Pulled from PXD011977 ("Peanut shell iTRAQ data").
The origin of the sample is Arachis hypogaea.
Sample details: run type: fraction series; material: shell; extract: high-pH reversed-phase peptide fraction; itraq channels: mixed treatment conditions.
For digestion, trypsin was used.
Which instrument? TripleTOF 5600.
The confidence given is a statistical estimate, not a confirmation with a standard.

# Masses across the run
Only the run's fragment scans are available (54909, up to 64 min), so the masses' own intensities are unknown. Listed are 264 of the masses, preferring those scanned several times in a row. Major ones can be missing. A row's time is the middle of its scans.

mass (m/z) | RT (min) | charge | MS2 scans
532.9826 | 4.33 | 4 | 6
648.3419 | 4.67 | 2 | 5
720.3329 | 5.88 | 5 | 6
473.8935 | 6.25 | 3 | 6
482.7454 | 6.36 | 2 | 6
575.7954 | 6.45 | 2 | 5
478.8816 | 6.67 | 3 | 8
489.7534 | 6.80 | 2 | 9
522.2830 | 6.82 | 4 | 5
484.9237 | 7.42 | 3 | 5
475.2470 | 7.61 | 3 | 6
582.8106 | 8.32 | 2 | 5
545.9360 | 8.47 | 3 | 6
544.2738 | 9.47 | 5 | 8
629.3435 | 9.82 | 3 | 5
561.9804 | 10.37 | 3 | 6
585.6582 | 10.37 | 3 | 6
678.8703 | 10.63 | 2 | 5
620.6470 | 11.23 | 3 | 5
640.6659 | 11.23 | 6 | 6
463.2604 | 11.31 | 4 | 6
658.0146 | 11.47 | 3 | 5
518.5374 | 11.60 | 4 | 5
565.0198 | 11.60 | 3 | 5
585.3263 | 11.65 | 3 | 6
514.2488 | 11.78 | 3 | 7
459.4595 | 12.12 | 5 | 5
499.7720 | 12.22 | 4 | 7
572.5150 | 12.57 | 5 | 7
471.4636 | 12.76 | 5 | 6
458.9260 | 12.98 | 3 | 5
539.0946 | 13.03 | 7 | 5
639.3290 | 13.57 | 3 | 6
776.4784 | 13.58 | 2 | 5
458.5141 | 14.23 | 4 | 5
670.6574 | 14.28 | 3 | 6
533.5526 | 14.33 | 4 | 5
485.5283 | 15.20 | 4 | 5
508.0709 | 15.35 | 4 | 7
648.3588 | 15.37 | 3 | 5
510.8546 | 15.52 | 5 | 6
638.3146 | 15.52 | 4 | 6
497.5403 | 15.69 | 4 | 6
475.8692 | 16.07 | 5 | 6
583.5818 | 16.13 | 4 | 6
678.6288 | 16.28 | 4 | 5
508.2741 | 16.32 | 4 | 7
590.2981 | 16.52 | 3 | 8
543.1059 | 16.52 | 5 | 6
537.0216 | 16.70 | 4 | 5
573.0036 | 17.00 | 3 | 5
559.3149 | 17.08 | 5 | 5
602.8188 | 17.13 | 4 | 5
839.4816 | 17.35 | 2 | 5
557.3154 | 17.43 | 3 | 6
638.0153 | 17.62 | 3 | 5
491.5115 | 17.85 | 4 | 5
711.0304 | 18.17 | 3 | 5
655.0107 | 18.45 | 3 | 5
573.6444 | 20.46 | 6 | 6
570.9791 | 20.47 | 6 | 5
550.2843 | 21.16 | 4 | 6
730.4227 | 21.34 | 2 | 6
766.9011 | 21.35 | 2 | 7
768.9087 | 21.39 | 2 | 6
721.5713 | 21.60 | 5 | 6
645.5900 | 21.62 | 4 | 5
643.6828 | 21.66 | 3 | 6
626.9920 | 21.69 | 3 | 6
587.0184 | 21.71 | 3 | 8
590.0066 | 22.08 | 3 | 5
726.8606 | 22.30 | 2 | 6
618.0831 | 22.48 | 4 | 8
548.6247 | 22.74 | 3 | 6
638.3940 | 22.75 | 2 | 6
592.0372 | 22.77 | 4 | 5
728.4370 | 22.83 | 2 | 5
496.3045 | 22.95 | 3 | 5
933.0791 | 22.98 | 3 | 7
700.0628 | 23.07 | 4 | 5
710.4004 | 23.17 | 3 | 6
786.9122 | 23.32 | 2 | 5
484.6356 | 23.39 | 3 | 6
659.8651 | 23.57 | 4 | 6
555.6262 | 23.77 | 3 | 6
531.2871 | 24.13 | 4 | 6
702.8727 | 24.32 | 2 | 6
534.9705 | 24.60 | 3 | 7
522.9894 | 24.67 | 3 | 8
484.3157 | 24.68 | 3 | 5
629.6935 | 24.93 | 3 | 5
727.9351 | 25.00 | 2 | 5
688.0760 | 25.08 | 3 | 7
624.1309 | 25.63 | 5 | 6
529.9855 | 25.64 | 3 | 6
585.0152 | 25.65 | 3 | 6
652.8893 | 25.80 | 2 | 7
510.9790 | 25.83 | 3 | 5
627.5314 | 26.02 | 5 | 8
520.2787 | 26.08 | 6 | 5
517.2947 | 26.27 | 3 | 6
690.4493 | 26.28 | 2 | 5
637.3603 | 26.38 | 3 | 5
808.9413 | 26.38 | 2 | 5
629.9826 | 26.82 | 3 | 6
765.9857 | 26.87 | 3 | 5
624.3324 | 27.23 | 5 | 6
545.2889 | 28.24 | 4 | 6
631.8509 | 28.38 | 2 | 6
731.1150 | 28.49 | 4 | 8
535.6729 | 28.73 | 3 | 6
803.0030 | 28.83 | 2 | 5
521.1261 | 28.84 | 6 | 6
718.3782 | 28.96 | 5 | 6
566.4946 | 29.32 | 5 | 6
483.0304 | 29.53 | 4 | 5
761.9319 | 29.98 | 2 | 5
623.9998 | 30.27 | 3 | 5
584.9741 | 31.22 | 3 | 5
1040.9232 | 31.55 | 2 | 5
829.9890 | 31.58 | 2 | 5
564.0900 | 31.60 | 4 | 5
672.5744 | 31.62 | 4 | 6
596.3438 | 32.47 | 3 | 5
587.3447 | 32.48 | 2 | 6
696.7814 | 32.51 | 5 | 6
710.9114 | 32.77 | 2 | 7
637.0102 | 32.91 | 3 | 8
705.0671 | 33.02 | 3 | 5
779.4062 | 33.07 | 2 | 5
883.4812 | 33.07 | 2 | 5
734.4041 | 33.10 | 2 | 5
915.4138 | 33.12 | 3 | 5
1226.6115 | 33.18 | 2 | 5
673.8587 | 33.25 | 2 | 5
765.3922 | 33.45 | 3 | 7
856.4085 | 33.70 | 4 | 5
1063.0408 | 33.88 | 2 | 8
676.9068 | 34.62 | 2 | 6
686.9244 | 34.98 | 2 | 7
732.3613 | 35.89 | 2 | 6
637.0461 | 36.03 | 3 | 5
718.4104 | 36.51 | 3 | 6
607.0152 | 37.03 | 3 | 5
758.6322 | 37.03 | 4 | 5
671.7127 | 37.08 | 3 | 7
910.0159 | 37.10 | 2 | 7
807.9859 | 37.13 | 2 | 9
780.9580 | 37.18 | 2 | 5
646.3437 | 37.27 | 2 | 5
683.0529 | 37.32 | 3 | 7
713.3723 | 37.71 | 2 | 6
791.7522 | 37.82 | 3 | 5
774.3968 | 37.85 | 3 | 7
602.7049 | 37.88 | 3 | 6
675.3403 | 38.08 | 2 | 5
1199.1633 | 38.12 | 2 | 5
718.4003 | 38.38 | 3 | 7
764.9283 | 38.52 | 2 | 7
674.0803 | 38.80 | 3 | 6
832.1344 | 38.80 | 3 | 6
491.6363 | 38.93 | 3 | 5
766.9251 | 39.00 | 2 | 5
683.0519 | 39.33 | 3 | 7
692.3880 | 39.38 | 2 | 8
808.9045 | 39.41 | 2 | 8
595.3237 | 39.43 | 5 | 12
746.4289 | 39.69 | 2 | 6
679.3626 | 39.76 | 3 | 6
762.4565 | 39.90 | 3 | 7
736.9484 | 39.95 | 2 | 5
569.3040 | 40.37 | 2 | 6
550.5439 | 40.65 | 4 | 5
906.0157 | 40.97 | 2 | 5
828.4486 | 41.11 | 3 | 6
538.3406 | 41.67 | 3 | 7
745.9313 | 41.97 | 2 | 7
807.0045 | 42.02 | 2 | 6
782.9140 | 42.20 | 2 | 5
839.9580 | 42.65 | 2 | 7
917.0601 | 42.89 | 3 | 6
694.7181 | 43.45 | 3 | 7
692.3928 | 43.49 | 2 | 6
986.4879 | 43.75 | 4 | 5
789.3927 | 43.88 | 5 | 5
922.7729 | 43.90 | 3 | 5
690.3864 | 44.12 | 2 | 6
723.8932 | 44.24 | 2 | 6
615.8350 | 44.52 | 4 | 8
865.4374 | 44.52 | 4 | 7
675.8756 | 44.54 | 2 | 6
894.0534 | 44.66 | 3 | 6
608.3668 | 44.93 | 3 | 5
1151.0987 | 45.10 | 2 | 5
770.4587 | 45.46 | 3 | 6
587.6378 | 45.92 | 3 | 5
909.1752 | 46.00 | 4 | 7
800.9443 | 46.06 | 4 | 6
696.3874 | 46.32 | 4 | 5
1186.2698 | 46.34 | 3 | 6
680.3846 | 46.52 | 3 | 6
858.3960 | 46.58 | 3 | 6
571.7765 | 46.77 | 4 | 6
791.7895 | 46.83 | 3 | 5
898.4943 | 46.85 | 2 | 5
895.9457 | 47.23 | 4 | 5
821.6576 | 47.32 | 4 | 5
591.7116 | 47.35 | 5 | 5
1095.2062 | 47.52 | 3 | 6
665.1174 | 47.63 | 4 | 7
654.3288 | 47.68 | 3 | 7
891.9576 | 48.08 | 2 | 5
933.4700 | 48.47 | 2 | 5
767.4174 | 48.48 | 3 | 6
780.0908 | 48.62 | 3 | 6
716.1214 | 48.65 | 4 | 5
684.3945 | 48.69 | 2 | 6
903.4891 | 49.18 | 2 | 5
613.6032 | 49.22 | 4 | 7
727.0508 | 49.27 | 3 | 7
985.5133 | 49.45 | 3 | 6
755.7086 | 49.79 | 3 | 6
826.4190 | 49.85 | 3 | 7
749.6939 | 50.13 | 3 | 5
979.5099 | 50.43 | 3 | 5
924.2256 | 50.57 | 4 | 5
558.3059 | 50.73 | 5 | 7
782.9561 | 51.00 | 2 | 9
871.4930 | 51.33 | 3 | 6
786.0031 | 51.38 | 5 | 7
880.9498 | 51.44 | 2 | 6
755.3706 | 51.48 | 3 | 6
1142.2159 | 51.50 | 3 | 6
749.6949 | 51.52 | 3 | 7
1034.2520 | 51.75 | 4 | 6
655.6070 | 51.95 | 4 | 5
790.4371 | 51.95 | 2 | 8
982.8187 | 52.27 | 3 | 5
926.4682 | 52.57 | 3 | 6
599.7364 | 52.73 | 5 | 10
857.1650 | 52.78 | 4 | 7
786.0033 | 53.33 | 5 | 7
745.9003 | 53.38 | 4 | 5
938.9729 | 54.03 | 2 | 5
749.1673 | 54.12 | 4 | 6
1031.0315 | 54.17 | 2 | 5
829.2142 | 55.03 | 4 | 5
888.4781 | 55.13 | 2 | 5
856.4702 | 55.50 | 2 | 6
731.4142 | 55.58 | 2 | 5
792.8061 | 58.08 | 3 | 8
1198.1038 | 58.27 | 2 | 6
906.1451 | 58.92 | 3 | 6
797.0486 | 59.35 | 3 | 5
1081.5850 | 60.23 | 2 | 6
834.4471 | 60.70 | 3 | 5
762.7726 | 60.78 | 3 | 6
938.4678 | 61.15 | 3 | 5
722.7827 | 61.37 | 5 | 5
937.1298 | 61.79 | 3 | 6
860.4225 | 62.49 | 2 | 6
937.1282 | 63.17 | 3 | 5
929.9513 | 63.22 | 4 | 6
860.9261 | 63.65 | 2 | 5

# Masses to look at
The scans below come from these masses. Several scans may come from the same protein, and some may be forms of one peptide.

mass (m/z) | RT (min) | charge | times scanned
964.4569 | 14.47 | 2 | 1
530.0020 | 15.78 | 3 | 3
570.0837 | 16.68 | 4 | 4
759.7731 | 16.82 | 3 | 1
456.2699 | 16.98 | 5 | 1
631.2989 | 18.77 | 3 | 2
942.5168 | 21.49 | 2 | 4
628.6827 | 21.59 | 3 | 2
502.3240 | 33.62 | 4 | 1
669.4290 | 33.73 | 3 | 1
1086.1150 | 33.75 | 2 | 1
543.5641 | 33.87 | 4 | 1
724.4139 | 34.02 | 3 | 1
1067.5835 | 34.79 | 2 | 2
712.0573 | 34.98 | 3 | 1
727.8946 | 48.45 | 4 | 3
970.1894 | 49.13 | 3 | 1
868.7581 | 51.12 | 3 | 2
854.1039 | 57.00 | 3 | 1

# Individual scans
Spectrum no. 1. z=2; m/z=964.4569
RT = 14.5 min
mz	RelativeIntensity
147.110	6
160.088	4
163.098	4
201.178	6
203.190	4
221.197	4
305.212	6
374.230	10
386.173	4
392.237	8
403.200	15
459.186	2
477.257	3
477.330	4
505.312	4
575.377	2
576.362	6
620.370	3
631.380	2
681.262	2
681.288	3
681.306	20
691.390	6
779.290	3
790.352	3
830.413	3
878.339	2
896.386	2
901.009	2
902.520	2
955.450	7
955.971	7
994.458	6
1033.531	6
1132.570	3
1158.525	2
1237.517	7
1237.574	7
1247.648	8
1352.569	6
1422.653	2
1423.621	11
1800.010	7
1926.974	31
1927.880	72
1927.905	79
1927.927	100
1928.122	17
Sequence: [+304.2054]-SLADNEVVDYDNNR
P(correct): 99%
Could also be: none
From: PH domain-containing protein (Ahy_A01g004426, A0A445EW22)
Explained peaks: 403.200 [y3 +NNR] | 681.288 [y5 +YD] | 994.458 [y8 +VVD] | 1237.517 [y10 +NE] | 1352.569 [y11 +D] | 1423.621 [y12 +A] | 392.237 [b1 +[+304.2054]-S] | 576.362 [b3 +LA] | 691.390 [b4 +D] | 1033.531 [b7 +NEV] | 1247.648 [b9 +VD] | 386.173 [y3-NH3] | 779.290 [y6-NH3] | 477.330 [a2] | 955.450 [parent-H2O++] | 955.971 [parent-NH3++] | 1927.927 [parent] | 305.212 [intact tag]

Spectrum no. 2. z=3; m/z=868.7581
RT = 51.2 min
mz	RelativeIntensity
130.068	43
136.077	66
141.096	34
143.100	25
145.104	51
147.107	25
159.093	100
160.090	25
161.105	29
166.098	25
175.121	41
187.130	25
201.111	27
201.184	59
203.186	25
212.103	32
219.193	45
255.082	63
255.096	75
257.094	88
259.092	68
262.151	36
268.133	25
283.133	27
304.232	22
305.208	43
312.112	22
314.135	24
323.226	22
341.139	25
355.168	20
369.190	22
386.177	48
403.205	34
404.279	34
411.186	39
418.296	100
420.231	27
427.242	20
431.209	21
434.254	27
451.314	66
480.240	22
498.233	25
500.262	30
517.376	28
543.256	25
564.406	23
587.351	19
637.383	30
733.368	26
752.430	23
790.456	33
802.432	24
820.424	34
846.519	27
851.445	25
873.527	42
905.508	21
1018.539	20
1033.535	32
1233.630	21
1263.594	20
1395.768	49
Sequence: no confident match

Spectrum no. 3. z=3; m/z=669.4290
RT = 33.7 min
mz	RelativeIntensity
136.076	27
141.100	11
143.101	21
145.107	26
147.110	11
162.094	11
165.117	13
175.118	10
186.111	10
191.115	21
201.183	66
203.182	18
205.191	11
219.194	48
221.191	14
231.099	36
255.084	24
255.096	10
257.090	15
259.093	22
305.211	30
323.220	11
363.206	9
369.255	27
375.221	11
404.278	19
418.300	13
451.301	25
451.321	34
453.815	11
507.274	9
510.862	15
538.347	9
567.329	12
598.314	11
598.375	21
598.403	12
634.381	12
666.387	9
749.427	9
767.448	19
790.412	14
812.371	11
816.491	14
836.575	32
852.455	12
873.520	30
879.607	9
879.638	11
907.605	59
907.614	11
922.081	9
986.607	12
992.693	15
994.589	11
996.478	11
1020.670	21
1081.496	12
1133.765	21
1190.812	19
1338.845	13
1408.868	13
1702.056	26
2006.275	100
Sequence: [+304.2054]-K[+304.2054]VAILGFAFK[+304.2054]
P(correct): 98%
Could also be: none
From: UDP-glucose 6-dehydrogenase (Ahy_A04g017558, A0A445DBF2)
Explained peaks: 451.321 [y1 +K[+304.2054]] | 816.491 [y4 +FAF] | 873.520 [y5 +G] | 986.607 [y6 +L] | 369.255 [b1++ +[+304.2054]-K[+304.2054]] | 836.575 [b2 +V] | 907.614 [b3 +A] | 510.862 [b4++ +I] | 1133.765 [b5 +L] | 1190.812 [b6 +G] | 879.638 [a3] | 305.211 [intact tag]

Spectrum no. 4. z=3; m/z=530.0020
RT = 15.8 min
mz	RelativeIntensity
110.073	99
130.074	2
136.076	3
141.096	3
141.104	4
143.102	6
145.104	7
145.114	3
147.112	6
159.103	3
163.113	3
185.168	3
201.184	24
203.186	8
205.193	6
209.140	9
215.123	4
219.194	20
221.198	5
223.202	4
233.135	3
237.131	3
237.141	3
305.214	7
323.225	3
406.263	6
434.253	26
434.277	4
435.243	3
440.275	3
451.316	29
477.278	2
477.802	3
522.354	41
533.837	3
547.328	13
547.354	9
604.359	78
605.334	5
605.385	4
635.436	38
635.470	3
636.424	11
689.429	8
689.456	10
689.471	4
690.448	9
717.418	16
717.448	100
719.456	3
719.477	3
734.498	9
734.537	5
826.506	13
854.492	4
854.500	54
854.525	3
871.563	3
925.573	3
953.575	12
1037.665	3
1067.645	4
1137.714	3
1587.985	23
Sequence: [+304.2054]-ELGLHVIAK[+304.2054]
P(correct): 99%
Could also be: none
From: Uncharacterized protein (Ahy_A01g000656, A0A445EKU2)
Explained peaks: 451.316 [y1 +K[+304.2054]] | 522.354 [y2 +A] | 635.436 [y3 +I] | 734.498 [y4 +V] | 871.563 [y5 +H] | 434.253 [b1 +[+304.2054]-E] | 604.359 [b3 +LG] | 717.448 [b4 +L] | 854.500 [b5 +H] | 953.575 [b6 +V] | 406.263 [a1] | 826.506 [a5] | 925.573 [a6] | 110.073 [H immonium] | 305.214 [intact tag]

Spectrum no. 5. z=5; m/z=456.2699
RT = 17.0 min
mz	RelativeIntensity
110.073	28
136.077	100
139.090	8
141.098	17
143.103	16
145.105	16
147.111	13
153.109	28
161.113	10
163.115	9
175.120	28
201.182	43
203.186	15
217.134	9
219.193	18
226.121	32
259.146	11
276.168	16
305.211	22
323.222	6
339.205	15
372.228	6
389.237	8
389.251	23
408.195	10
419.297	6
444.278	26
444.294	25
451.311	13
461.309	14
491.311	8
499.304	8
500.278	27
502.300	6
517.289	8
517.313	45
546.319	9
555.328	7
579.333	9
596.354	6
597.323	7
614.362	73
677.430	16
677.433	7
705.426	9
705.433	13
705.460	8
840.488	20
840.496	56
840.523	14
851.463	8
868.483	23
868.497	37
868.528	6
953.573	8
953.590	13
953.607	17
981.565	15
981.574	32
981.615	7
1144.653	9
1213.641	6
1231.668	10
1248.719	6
Sequence: [+304.2054]-RPFYLYSK[+304.2054]PQITR
P(correct): 99%
Could also be: none
From: diaminopimelate decarboxylase (Ahy_A10g047668, A0A445B363)
Explained peaks: 175.120 [y1 +R] | 276.168 [y2 +T] | 389.251 [y3 +I] | 517.313 [y4 +Q] | 614.362 [y5 +P] | 705.426 [y9++] | 461.309 [b1 +[+304.2054]-R] | 705.433 [b3 +PF] | 868.497 [b4 +Y] | 981.574 [b5 +L] | 1144.653 [b6 +Y] | 1231.668 [b7 +S] | 555.328 [b8+++ +K[+304.2054]] | 372.228 [y3-NH3] | 499.304 [y4-H2O] | 500.278 [y4-NH3] | 596.354 [y5-H2O] | 851.463 [b4-NH3] | 677.433 [a3] | 953.590 [a5] | 339.205 [internal PQI] | 136.077 [Y immonium] | 305.211 [intact tag]

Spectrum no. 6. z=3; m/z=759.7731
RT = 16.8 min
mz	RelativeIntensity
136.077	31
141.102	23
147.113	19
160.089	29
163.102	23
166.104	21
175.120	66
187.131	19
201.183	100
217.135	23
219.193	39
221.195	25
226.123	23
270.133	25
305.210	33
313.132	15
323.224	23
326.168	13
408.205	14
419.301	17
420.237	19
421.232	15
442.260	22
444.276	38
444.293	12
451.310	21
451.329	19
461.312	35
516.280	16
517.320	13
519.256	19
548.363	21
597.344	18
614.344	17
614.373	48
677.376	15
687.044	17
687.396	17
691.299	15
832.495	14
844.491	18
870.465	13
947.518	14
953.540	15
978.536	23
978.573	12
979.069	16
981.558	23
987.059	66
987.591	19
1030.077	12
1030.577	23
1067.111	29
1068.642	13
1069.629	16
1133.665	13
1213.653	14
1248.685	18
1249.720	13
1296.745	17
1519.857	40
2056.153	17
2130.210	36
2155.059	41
The same neutral mass as scan 5, in a different charge state and at about the same time. Recurring here: that scan's b1, y1 and y5.
Sequence: [+304.2054]-RPFYLYSK[+304.2054]PQITR
P(correct): 90%
Could also be: none
From: diaminopimelate decarboxylase (Ahy_A10g047668, A0A445B363)
Explained peaks: 175.120 [y1 +R] | 614.373 [y5] | 1296.745 [y8 +YSK[+304.2054]] | 461.312 [b1 +[+304.2054]-R] | 832.495 [b8++] | 597.344 [y5-NH3] | 1213.653 [b7-H2O] | 136.077 [Y immonium]

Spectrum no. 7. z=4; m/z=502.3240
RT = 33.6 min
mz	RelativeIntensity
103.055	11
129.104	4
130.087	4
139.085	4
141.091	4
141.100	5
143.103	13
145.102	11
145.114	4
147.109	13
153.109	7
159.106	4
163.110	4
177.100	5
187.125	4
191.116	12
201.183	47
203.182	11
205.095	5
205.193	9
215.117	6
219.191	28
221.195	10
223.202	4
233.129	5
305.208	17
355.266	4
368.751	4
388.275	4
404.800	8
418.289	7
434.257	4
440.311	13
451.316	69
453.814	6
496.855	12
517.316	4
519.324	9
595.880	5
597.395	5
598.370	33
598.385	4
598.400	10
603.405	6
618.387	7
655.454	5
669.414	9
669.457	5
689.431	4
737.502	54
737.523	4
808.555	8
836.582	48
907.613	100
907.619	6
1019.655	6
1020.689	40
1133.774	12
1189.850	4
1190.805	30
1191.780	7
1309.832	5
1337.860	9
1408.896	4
Same neutral mass as scan 3, at another charge and at about the same time. The peaks in common include scan 3's b2, b3, b5, b6 and y1.
Sequence: [+304.2054]-K[+304.2054]VAILGFAFK[+304.2054]
P(correct): 99%
Could also be: none
From: UDP-glucose 6-dehydrogenase (Ahy_A04g017558, A0A445DBF2)
Explained peaks: 451.316 [y1 +K[+304.2054]] | 598.385 [y2 +F] | 669.414 [y3 +A] | 737.523 [b1 +[+304.2054]-K[+304.2054]] | 836.582 [b2 +V] | 907.619 [b3 +A] | 1020.689 [b4 +I] | 1133.774 [b5 +L] | 1190.805 [b6 +G] | 1337.860 [b7 +F] | 1408.896 [b8 +A]

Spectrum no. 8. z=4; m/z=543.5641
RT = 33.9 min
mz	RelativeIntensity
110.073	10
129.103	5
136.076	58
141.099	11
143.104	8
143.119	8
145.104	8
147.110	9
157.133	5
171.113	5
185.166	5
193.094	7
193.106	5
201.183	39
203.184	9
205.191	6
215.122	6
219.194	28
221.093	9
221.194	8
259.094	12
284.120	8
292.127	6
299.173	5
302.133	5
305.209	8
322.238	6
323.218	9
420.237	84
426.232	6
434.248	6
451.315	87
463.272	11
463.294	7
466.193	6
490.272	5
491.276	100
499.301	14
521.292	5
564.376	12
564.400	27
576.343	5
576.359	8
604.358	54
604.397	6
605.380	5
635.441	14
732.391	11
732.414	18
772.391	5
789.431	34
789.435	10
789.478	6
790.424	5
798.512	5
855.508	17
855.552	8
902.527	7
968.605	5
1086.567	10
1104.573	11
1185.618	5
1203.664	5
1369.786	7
Sequence: [+304.2054]-DALQGLN[+0.9840]SVIGYAIK[+304.2054]
P(correct): 90%
Could also be: [+304.2054]-DALQGLNSVIGYAIK[+304.2054] isolated at M+1 [10%]
From: diaminopimelate decarboxylase (Ahy_A10g047668, A0A445B363)
Explained peaks for the leading candidate: 451.315 [y1 +K[+304.2054]] | 564.400 [y2 +I] | 635.441 [y3 +A] | 798.512 [y4 +Y] | 855.508 [y5 +G] | 968.605 [y6 +I] | 420.237 [b1 +[+304.2054]-D] | 491.276 [b2 +A] | 604.358 [b3 +L] | 732.414 [b4 +Q] | 789.435 [b5 +G] | 902.527 [b6 +L] | 1104.573 [b8 +N[+0.9840]S] | 1203.664 [b9 +V] | 1086.567 [b8-H2O] | 576.359 [a3] | 143.119 [internal GL-CO] | 171.113 [internal GL] | 193.094 [internal GY-CO] | 221.093 [internal GY] | 292.127 [internal GYA] | 302.133 [internal N[+0.9840]SV] | 136.076 [Y immonium] | 305.209 [intact tag]

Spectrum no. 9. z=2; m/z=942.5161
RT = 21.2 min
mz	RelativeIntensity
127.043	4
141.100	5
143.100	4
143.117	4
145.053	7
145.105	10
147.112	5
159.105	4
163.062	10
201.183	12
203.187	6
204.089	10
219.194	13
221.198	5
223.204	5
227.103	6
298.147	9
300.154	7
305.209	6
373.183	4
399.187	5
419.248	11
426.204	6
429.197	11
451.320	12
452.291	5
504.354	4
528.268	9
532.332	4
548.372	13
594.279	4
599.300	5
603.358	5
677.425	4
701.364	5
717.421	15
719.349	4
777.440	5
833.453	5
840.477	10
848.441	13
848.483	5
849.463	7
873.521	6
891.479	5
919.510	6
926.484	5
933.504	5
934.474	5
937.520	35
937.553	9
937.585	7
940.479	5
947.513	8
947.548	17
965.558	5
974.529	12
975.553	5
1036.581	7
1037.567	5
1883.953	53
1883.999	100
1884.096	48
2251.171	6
Sequence: [+304.2054]-NIANMVPPYEK[+304.2054]
P(correct): 99%
Could also be: none
From: Carbonic anhydrase (Ahy_B03g062761, A0A444ZV68)
Explained peaks: 451.320 [y1 +K[+304.2054]] | 840.477 [y4 +PYE] | 937.520 [y5 +P] | 1036.581 [y6 +V] | 419.248 [b1 +[+304.2054]-N] | 532.332 [b2 +I] | 603.358 [b3 +A] | 717.421 [b4 +N] | 848.441 [b5 +M] | 947.513 [b6 +V] | 919.510 [y5-H2O] | 504.354 [a2] | 933.504 [parent-H2O++] | 305.209 [intact tag]

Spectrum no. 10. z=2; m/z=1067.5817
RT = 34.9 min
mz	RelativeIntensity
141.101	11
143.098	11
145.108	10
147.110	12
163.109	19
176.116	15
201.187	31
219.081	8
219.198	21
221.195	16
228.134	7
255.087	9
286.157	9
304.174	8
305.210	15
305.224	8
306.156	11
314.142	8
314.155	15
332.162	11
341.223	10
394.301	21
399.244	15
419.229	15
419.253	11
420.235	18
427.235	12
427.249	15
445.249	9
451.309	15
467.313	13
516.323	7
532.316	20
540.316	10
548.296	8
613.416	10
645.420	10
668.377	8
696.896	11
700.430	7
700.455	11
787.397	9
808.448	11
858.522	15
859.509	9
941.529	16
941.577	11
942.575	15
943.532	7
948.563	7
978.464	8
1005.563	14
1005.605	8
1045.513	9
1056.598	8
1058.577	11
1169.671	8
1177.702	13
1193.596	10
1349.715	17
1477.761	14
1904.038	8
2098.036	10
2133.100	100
Sequence: [+304.2054]-DQIFVGDINTLYK[+304.2054]
P(correct): 35%
Could also be: none
From: Mitochondrial outer membrane protein porin (Ahy_A01g001510, A0A445ENH5), if the peptide is right
Explained peaks: 420.235 [b1 +[+304.2054]-D] | 548.296 [b2 +Q] | 808.448 [b4 +IF]

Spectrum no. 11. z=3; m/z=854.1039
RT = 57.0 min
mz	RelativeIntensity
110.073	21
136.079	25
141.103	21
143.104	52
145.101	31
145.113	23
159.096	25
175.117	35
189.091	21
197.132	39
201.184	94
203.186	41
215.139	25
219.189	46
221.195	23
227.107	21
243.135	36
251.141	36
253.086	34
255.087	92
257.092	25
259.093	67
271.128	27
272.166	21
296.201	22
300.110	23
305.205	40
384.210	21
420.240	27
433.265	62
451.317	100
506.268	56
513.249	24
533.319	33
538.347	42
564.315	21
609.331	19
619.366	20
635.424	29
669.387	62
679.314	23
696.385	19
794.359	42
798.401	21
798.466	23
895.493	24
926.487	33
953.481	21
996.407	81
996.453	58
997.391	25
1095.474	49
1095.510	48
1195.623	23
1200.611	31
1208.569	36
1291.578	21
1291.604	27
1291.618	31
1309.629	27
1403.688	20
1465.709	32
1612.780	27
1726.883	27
Sequence: [+304.2054]-QMN[+0.9840]DSDVLTLVIQEMSK[+304.2054]
P(correct): 95%
Could also be: none
From: C3H1-type domain-containing protein (Ahy_B03g067091, A0A445A5N9)
Explained peaks: 451.317 [y1 +K[+304.2054]] | 538.347 [y2 +S] | 669.387 [y3 +M] | 926.487 [y5 +QE] | 433.265 [b1 +[+304.2054]-Q] | 564.315 [b2 +M] | 794.359 [b4 +N[+0.9840]D] | 996.407 [b6 +SD] | 1095.474 [b7 +V] | 1208.569 [b8 +L] | 1309.629 [b9 +T] | 1291.618 [b9-H2O]

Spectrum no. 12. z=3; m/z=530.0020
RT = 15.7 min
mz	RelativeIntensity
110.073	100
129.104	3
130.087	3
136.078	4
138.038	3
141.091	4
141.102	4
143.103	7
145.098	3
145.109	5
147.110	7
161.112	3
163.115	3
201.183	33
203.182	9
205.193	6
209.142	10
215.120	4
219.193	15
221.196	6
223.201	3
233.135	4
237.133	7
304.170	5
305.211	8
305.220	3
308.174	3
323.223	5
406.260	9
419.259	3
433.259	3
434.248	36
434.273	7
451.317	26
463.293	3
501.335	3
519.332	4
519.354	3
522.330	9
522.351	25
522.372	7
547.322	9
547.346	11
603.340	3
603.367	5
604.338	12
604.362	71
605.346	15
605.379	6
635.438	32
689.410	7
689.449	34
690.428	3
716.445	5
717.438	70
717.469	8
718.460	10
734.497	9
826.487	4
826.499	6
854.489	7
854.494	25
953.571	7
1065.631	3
The same precursor as scan 4 and at about the same time. Recurring here: that scan's b3, b4, b5, b6, y1, y2, y3 and y4.
Sequence: [+304.2054]-ELGLHVIAK[+304.2054]
P(correct): 99%
Could also be: none
From: Uncharacterized protein (Ahy_A01g000656, A0A445EKU2)
Explained peaks: 451.317 [y1 +K[+304.2054]] | 522.351 [y2 +A] | 635.438 [y3 +I] | 734.497 [y4 +V] | 434.248 [b1 +[+304.2054]-E] | 547.346 [b2 +L] | 604.362 [b3 +G] | 717.438 [b4 +L] | 854.494 [b5 +H] | 953.571 [b6 +V] | 717.469 [y4-NH3] | 406.260 [a1] | 519.354 [a2] | 689.449 [a4] | 826.499 [a5] | 237.133 [internal HV] | 110.073 [H immonium] | 305.211 [intact tag]

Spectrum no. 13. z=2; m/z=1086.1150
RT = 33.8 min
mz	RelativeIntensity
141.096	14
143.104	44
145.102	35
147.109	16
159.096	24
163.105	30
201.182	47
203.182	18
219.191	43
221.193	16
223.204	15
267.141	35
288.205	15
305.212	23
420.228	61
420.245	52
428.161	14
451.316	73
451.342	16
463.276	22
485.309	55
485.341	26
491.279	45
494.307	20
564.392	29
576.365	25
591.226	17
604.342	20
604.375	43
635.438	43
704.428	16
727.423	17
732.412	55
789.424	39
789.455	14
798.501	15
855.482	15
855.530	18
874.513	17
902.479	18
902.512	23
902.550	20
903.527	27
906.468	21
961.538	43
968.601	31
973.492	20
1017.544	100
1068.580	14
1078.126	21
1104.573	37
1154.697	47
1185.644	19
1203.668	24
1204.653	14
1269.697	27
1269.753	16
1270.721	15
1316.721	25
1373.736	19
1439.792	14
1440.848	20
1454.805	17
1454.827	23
Same neutral mass as scan 8, at another charge and at about the same time. The peaks in common include that scan's b6, b8, b9, y1, y2, y3, y4 and y6.
Sequence: [+304.2054]-DALQGLN[+0.9840]SVIGYAIK[+304.2054]
P(correct): 99%
Could also be: none
From: diaminopimelate decarboxylase (Ahy_A10g047668, A0A445B363)
Explained peaks: 451.316 [y1 +K[+304.2054]] | 564.392 [y2 +I] | 635.438 [y3 +A] | 798.501 [y4 +Y] | 855.530 [y5 +G] | 968.601 [y6 +I] | 1154.697 [y8 +SV] | 1269.753 [y9 +N[+0.9840]] | 420.245 [b1 +[+304.2054]-D] | 491.279 [b2 +A] | 732.412 [b4 +LQ] | 789.455 [b5 +G] | 902.512 [b6 +L] | 1017.544 [b7 +N[+0.9840]] | 1104.573 [b8 +S] | 1203.668 [b9 +V] | 1316.721 [b10 +I] | 1373.736 [b11 +G] | 1185.644 [b9-H2O] | 463.276 [a2] | 576.365 [a3] | 305.212 [intact tag]

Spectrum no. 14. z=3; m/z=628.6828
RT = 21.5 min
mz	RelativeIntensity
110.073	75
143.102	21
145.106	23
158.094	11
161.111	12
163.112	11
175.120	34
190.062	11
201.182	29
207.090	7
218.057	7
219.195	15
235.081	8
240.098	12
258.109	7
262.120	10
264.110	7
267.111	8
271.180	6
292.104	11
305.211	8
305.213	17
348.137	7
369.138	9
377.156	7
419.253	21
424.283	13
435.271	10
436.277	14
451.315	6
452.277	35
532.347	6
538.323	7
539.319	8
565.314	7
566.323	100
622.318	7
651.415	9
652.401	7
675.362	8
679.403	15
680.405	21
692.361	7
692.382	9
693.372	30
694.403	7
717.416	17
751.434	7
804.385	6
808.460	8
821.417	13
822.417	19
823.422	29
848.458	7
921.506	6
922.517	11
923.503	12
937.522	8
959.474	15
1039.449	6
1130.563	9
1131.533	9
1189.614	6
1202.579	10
Same neutral mass as scan 9, in a different charge state and at about the same time. Recurring here: scan 9's b1, b4, b5, y1 and y5.
Sequence: [+304.2054]-NIANMVPPYEK[+304.2054]
P(correct): 90%
Could also be: none
From: Carbonic anhydrase (Ahy_B03g062761, A0A444ZV68)
Explained peaks: 451.315 [y1 +K[+304.2054]] | 937.522 [y5] | 419.253 [b1 +[+304.2054]-N] | 717.416 [b4 +IAN] | 848.458 [b5 +M] | 305.211 [intact tag]

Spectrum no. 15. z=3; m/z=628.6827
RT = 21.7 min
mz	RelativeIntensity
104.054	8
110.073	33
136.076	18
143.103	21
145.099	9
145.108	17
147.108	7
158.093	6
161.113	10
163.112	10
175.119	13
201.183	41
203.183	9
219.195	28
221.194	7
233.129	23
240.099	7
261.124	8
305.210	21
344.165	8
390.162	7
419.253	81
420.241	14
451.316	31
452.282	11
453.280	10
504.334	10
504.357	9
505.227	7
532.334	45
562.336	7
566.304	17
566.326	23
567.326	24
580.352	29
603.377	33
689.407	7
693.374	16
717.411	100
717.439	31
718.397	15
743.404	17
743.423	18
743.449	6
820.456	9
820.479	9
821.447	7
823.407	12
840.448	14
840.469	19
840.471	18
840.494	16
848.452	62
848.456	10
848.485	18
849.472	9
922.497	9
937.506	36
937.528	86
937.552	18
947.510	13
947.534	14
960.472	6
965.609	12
The same precursor as scan 14 and at about the same time. Shared peaks include scan 14's b1, b4, b5, y1 and y5.
Sequence: [+304.2054]-NIANMVPPYEK[+304.2054]
P(correct): 99%
Could also be: none
From: Carbonic anhydrase (Ahy_B03g062761, A0A444ZV68)
Explained peaks: 451.316 [y1 +K[+304.2054]] | 580.352 [y2 +E] | 743.423 [y3 +Y] | 840.471 [y4 +P] | 937.528 [y5 +P] | 419.253 [b1 +[+304.2054]-N] | 532.334 [b2 +I] | 603.377 [b3 +A] | 717.411 [b4 +N] | 848.456 [b5 +M] | 947.534 [b6 +V] | 504.334 [a2] | 820.456 [a5] | 390.162 [internal PYE] | 104.054 [M immonium] | 136.076 [Y immonium] | 305.210 [intact tag]

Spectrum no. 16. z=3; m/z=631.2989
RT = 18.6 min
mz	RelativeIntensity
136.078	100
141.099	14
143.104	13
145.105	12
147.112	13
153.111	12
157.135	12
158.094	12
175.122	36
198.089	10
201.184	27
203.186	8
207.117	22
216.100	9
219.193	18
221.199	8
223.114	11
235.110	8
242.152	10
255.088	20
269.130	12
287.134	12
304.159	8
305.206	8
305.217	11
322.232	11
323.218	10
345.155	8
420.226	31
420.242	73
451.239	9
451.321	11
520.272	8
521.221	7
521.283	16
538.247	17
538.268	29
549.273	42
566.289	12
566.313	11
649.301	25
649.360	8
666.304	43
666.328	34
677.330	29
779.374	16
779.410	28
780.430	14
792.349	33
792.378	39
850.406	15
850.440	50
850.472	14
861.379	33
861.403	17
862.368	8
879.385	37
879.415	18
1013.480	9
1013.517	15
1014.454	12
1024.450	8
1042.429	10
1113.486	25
Sequence: [+304.2054]-DEQDSYAIQSFER
P(correct): 99%
Could also be: none
From: Uncharacterized protein (Ahy_A01g000656, A0A445EKU2)
Explained peaks: 175.122 [y1 +R] | 304.159 [y2 +E] | 451.239 [y3 +F] | 538.268 [y4 +S] | 666.328 [y5 +Q] | 779.410 [y6 +I] | 850.440 [y7 +A] | 1013.517 [y8 +Y] | 420.242 [b1 +[+304.2054]-D] | 549.273 [b2 +E] | 677.330 [b3 +Q] | 792.378 [b4 +D] | 879.385 [b5 +S] | 1113.486 [b7 +YA] | 158.094 [y1-NH3] | 287.134 [y2-NH3] | 649.301 [y5-NH3] | 861.379 [b5-H2O] | 862.368 [b5-NH3] | 1024.450 [b6-H2O] | 521.283 [a2] | 649.360 [a3] | 198.089 [internal QS-H2O] | 216.100 [internal QS] | 235.110 [internal YA] | 242.152 [internal IQ] | 136.078 [Y immonium] | 305.217 [intact tag]

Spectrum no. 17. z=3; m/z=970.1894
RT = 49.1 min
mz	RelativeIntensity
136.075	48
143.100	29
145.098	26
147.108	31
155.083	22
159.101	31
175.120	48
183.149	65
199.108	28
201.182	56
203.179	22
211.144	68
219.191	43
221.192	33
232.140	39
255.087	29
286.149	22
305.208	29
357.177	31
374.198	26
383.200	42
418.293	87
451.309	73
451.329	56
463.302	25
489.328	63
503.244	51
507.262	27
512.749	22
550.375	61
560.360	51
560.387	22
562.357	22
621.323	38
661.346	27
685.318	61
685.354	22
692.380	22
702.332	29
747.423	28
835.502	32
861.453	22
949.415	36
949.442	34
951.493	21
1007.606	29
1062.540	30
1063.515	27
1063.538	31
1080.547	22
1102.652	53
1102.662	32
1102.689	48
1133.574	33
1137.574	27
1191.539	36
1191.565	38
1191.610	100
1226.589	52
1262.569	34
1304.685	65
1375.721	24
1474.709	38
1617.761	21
Sequence: no peptide assigned

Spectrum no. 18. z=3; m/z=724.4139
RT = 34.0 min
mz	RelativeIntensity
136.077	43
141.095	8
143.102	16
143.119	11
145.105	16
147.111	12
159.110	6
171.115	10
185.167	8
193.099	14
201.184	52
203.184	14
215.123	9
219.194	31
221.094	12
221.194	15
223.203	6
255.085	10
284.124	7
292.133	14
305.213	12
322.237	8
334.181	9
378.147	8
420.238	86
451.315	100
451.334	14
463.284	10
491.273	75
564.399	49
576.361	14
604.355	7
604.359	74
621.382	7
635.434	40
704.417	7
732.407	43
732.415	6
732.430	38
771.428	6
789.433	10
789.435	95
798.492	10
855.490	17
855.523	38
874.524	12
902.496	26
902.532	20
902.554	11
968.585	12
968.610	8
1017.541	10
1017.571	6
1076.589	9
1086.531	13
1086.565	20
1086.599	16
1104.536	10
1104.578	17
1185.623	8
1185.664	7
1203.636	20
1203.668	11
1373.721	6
Same neutral mass as scan 13, in a different charge state and at about the same time. Shared peaks include scan 13's b7, b8, y1, y2, y3, y4, y5 and y6.
Sequence: [+304.2054]-DALQGLN[+0.9840]SVIGYAIK[+304.2054]
P(correct): 99%
Could also be: none
From: diaminopimelate decarboxylase (Ahy_A10g047668, A0A445B363)
Explained peaks: 451.315 [y1 +K[+304.2054]] | 564.399 [y2 +I] | 635.434 [y3 +A] | 798.492 [y4 +Y] | 855.523 [y5 +G] | 968.610 [y6 +I] | 420.238 [b1 +[+304.2054]-D] | 491.273 [b2 +A] | 604.359 [b3 +L] | 732.415 [b4 +Q] | 789.435 [b5 +G] | 902.532 [b6 +L] | 1017.541 [b7 +N[+0.9840]] | 1104.578 [b8 +S] | 1203.636 [b9 +V] | 771.428 [b5-H2O] | 1086.565 [b8-H2O] | 1185.623 [b9-H2O] | 463.284 [a2] | 576.361 [a3] | 704.417 [a4] | 874.524 [a6] | 1076.589 [a8] | 136.077 [Y immonium] | 305.213 [intact tag]

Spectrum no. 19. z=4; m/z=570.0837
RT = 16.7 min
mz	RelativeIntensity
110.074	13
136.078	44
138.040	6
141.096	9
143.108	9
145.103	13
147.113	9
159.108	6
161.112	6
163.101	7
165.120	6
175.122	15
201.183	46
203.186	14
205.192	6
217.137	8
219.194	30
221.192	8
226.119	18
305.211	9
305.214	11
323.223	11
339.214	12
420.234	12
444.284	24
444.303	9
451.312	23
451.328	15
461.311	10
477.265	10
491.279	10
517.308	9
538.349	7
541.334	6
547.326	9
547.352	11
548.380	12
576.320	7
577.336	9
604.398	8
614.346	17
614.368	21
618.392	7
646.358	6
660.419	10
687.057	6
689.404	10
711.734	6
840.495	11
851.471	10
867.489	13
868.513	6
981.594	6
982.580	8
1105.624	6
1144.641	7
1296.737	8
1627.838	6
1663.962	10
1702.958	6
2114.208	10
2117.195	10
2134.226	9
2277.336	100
The same neutral mass as scan 5, at another charge and at about the same time. Recurring here: scan 5's b1, b4, b5, b6, y1, y4 and y5.
Sequence: [+304.2054]-RPFYLYSK[+304.2054]PQITR
P(correct): 99%
Could also be: none
From: diaminopimelate decarboxylase (Ahy_A10g047668, A0A445B363)
Explained peaks: 175.122 [y1 +R] | 517.308 [y4 +QIT] | 614.368 [y5 +P] | 1296.737 [y8 +YSK[+304.2054]] | 461.311 [b1 +[+304.2054]-R] | 868.513 [b4 +PFY] | 981.594 [b5 +L] | 1144.641 [b6 +Y] | 1663.962 [b8 +SK[+304.2054]] | 1702.958 [y11-NH3] | 541.334 [b2-NH3] | 851.471 [b4-NH3] | 840.495 [a4] | 2277.336 [parent] | 136.078 [Y immonium] | 305.211 [intact tag]

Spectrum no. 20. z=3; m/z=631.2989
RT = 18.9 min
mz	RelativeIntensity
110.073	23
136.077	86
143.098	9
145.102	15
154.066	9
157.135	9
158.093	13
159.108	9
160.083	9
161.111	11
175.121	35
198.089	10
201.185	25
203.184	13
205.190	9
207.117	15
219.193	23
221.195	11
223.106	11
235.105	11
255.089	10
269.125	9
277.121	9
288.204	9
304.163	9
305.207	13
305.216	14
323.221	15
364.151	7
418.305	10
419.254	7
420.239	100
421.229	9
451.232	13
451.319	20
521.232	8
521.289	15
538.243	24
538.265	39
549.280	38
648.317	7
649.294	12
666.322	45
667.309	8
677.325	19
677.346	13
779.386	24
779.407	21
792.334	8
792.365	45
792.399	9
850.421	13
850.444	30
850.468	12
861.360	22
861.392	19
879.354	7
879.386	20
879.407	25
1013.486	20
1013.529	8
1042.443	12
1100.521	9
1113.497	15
The same precursor as scan 16 and at about the same time. The peaks in common include scan 16's b7, y1, y2, y3, y4, y5, y6 and y7.
Sequence: [+304.2054]-DEQDSYAIQSFER
P(correct): 99%
Could also be: none
From: Uncharacterized protein (Ahy_A01g000656, A0A445EKU2)
Explained peaks: 175.121 [y1 +R] | 304.163 [y2 +E] | 451.232 [y3 +F] | 538.265 [y4 +S] | 666.322 [y5 +Q] | 779.407 [y6 +I] | 850.444 [y7 +A] | 1013.486 [y8 +Y] | 1100.521 [y9 +S] | 420.239 [b1 +[+304.2054]-D] | 549.280 [b2 +E] | 677.346 [b3 +Q] | 792.365 [b4 +D] | 879.407 [b5 +S] | 1042.443 [b6 +Y] | 1113.497 [b7 +A] | 158.093 [y1-NH3] | 521.232 [y4-NH3] | 648.317 [y5-H2O] | 649.294 [y5-NH3] | 861.392 [b5-H2O] | 521.289 [a2] | 277.121 [internal FE] | 364.151 [internal SFE] | 136.077 [Y immonium]

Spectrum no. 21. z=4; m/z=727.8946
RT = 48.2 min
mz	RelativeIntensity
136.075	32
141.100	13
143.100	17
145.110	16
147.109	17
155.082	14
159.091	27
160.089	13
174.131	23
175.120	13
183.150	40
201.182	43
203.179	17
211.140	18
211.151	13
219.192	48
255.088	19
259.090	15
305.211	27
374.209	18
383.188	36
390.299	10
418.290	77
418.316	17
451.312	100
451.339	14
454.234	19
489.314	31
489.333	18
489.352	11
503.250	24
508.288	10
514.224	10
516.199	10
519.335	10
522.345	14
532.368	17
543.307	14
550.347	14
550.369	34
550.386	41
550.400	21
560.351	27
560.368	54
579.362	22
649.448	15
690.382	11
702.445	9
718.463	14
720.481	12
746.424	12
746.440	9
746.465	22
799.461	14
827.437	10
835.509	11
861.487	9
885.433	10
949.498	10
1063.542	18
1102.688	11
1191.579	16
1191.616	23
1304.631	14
Sequence: [+304.2054]-IAAWN[+0.9840]SDQLPIYEPGLDAVVK[+304.2054]
P(correct): 85%
Could also be: [+304.2054]-IAAWNSDQ[+0.9840]LPIYEPGLDAVVK[+304.2054] [10%]
From: UDP-glucose 6-dehydrogenase (Ahy_A04g017558, A0A445DBF2)
Explained peaks for the leading candidate: 451.312 [y1 +K[+304.2054]] | 550.386 [y2 +V] | 649.448 [y3 +V] | 720.481 [y4 +A] | 835.509 [y5 +D] | 1102.688 [y8 +PGL] | 418.290 [b1 +[+304.2054]-I] | 489.333 [b2 +A] | 560.368 [b3 +A] | 746.440 [b4 +W] | 861.487 [b5 +N[+0.9840]] | 1063.542 [b7 +SD] | 1191.579 [b8 +Q] | 390.299 [a1] | 532.368 [a3] | 383.188 [internal PGLD] | 136.075 [Y immonium] | 159.091 [W immonium] | 305.211 [intact tag]

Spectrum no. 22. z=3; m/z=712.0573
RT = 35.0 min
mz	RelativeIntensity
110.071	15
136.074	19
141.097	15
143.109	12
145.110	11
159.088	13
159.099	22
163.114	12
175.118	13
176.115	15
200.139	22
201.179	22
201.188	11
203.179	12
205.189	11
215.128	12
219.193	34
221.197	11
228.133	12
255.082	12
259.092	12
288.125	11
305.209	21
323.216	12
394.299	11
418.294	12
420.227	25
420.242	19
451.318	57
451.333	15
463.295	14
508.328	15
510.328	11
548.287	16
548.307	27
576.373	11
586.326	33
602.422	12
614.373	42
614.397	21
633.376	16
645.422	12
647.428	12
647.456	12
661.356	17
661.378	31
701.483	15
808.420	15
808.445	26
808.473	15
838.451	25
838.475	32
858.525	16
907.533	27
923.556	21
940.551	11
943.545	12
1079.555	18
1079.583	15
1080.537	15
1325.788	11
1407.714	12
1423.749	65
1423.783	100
Sequence: [+304.2054]-DQIFVGDINTLYK[+304.2054]
P(correct): 90%
Could also be: none
From: Mitochondrial outer membrane protein porin (Ahy_A01g001510, A0A445ENH5)
Explained peaks: 451.318 [y1 +K[+304.2054]] | 614.373 [y2 +Y] | 420.242 [b1 +[+304.2054]-D] | 548.307 [b2 +Q] | 661.378 [b3 +I] | 808.445 [b4 +F] | 907.533 [b5 +V] | 1079.555 [b7 +GD] | 633.376 [a3] | 136.074 [Y immonium]

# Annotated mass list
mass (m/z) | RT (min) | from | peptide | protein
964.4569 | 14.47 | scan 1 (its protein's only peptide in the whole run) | [+304.2054]-SLADNEVVDYDNNR | PH domain-containing protein (A0A445EW22) (rests on one peptide)
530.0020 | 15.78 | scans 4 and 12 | [+304.2054]-ELGLHVIAK[+304.2054] | Uncharacterized protein (A0A445EKU2)
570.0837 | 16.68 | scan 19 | [+304.2054]-RPFYLYSK[+304.2054]PQITR | diaminopimelate decarboxylase (A0A445B363)
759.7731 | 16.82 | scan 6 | [+304.2054]-RPFYLYSK[+304.2054]PQITR | diaminopimelate decarboxylase (A0A445B363)
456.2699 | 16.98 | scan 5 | [+304.2054]-RPFYLYSK[+304.2054]PQITR | diaminopimelate decarboxylase (A0A445B363)
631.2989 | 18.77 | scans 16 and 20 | [+304.2054]-DEQDSYAIQSFER | Uncharacterized protein (A0A445EKU2)
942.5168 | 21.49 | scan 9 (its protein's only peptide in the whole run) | [+304.2054]-NIANMVPPYEK[+304.2054] | Carbonic anhydrase (A0A444ZV68) (rests on one peptide)
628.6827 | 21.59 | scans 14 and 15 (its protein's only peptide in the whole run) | [+304.2054]-NIANMVPPYEK[+304.2054] | Carbonic anhydrase (A0A444ZV68) (rests on one peptide)
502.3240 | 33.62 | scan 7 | [+304.2054]-K[+304.2054]VAILGFAFK[+304.2054] | UDP-glucose 6-dehydrogenase (A0A445DBF2)
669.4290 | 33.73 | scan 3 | [+304.2054]-K[+304.2054]VAILGFAFK[+304.2054] | UDP-glucose 6-dehydrogenase (A0A445DBF2)
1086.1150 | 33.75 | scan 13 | [+304.2054]-DALQGLN[+0.9840]SVIGYAIK[+304.2054] | diaminopimelate decarboxylase (A0A445B363)
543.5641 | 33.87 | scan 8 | [+304.2054]-DALQGLN[+0.9840]SVIGYAIK[+304.2054] | diaminopimelate decarboxylase (A0A445B363)
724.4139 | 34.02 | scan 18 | [+304.2054]-DALQGLN[+0.9840]SVIGYAIK[+304.2054] | diaminopimelate decarboxylase (A0A445B363)
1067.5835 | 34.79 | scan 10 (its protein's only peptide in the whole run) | [+304.2054]-DQIFVGDINTLYK[+304.2054] (only a guess) | Mitochondrial outer membrane protein porin (A0A445ENH5), if the peptide is right (rests on one peptide)
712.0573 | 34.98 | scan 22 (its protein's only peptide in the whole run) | [+304.2054]-DQIFVGDINTLYK[+304.2054] | Mitochondrial outer membrane protein porin (A0A445ENH5) (rests on one peptide)
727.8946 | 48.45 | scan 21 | [+304.2054]-IAAWN[+0.9840]SDQLPIYEPGLDAVVK[+304.2054] (site uncertain) | UDP-glucose 6-dehydrogenase (A0A445DBF2)
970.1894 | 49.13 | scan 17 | unassigned | -
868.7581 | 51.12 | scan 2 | unassigned | -
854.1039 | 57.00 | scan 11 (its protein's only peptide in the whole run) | [+304.2054]-QMN[+0.9840]DSDVLTLVIQEMSK[+304.2054] | C3H1-type domain-containing protein (A0A445A5N9) (rests on one peptide)

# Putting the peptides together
- Scans 3, 7 and 21: 2 peptides of UDP-glucose 6-dehydrogenase (Ahy_A04g017558, A0A445DBF2). These scans cover residues 49-69 and 336-345 of its 491 residues.
- Scans 4, 12, 16 and 20: 2 peptides of Uncharacterized protein (Ahy_A01g000656, A0A445EKU2). These scans cover residues 177-189 and 272-280 of its 435 residues.
- Scans 5, 6, 8, 13, 18 and 19: 2 peptides of diaminopimelate decarboxylase (Ahy_A10g047668, A0A445B363). These scans cover residues 95-107 and 114-128 of its 490 residues.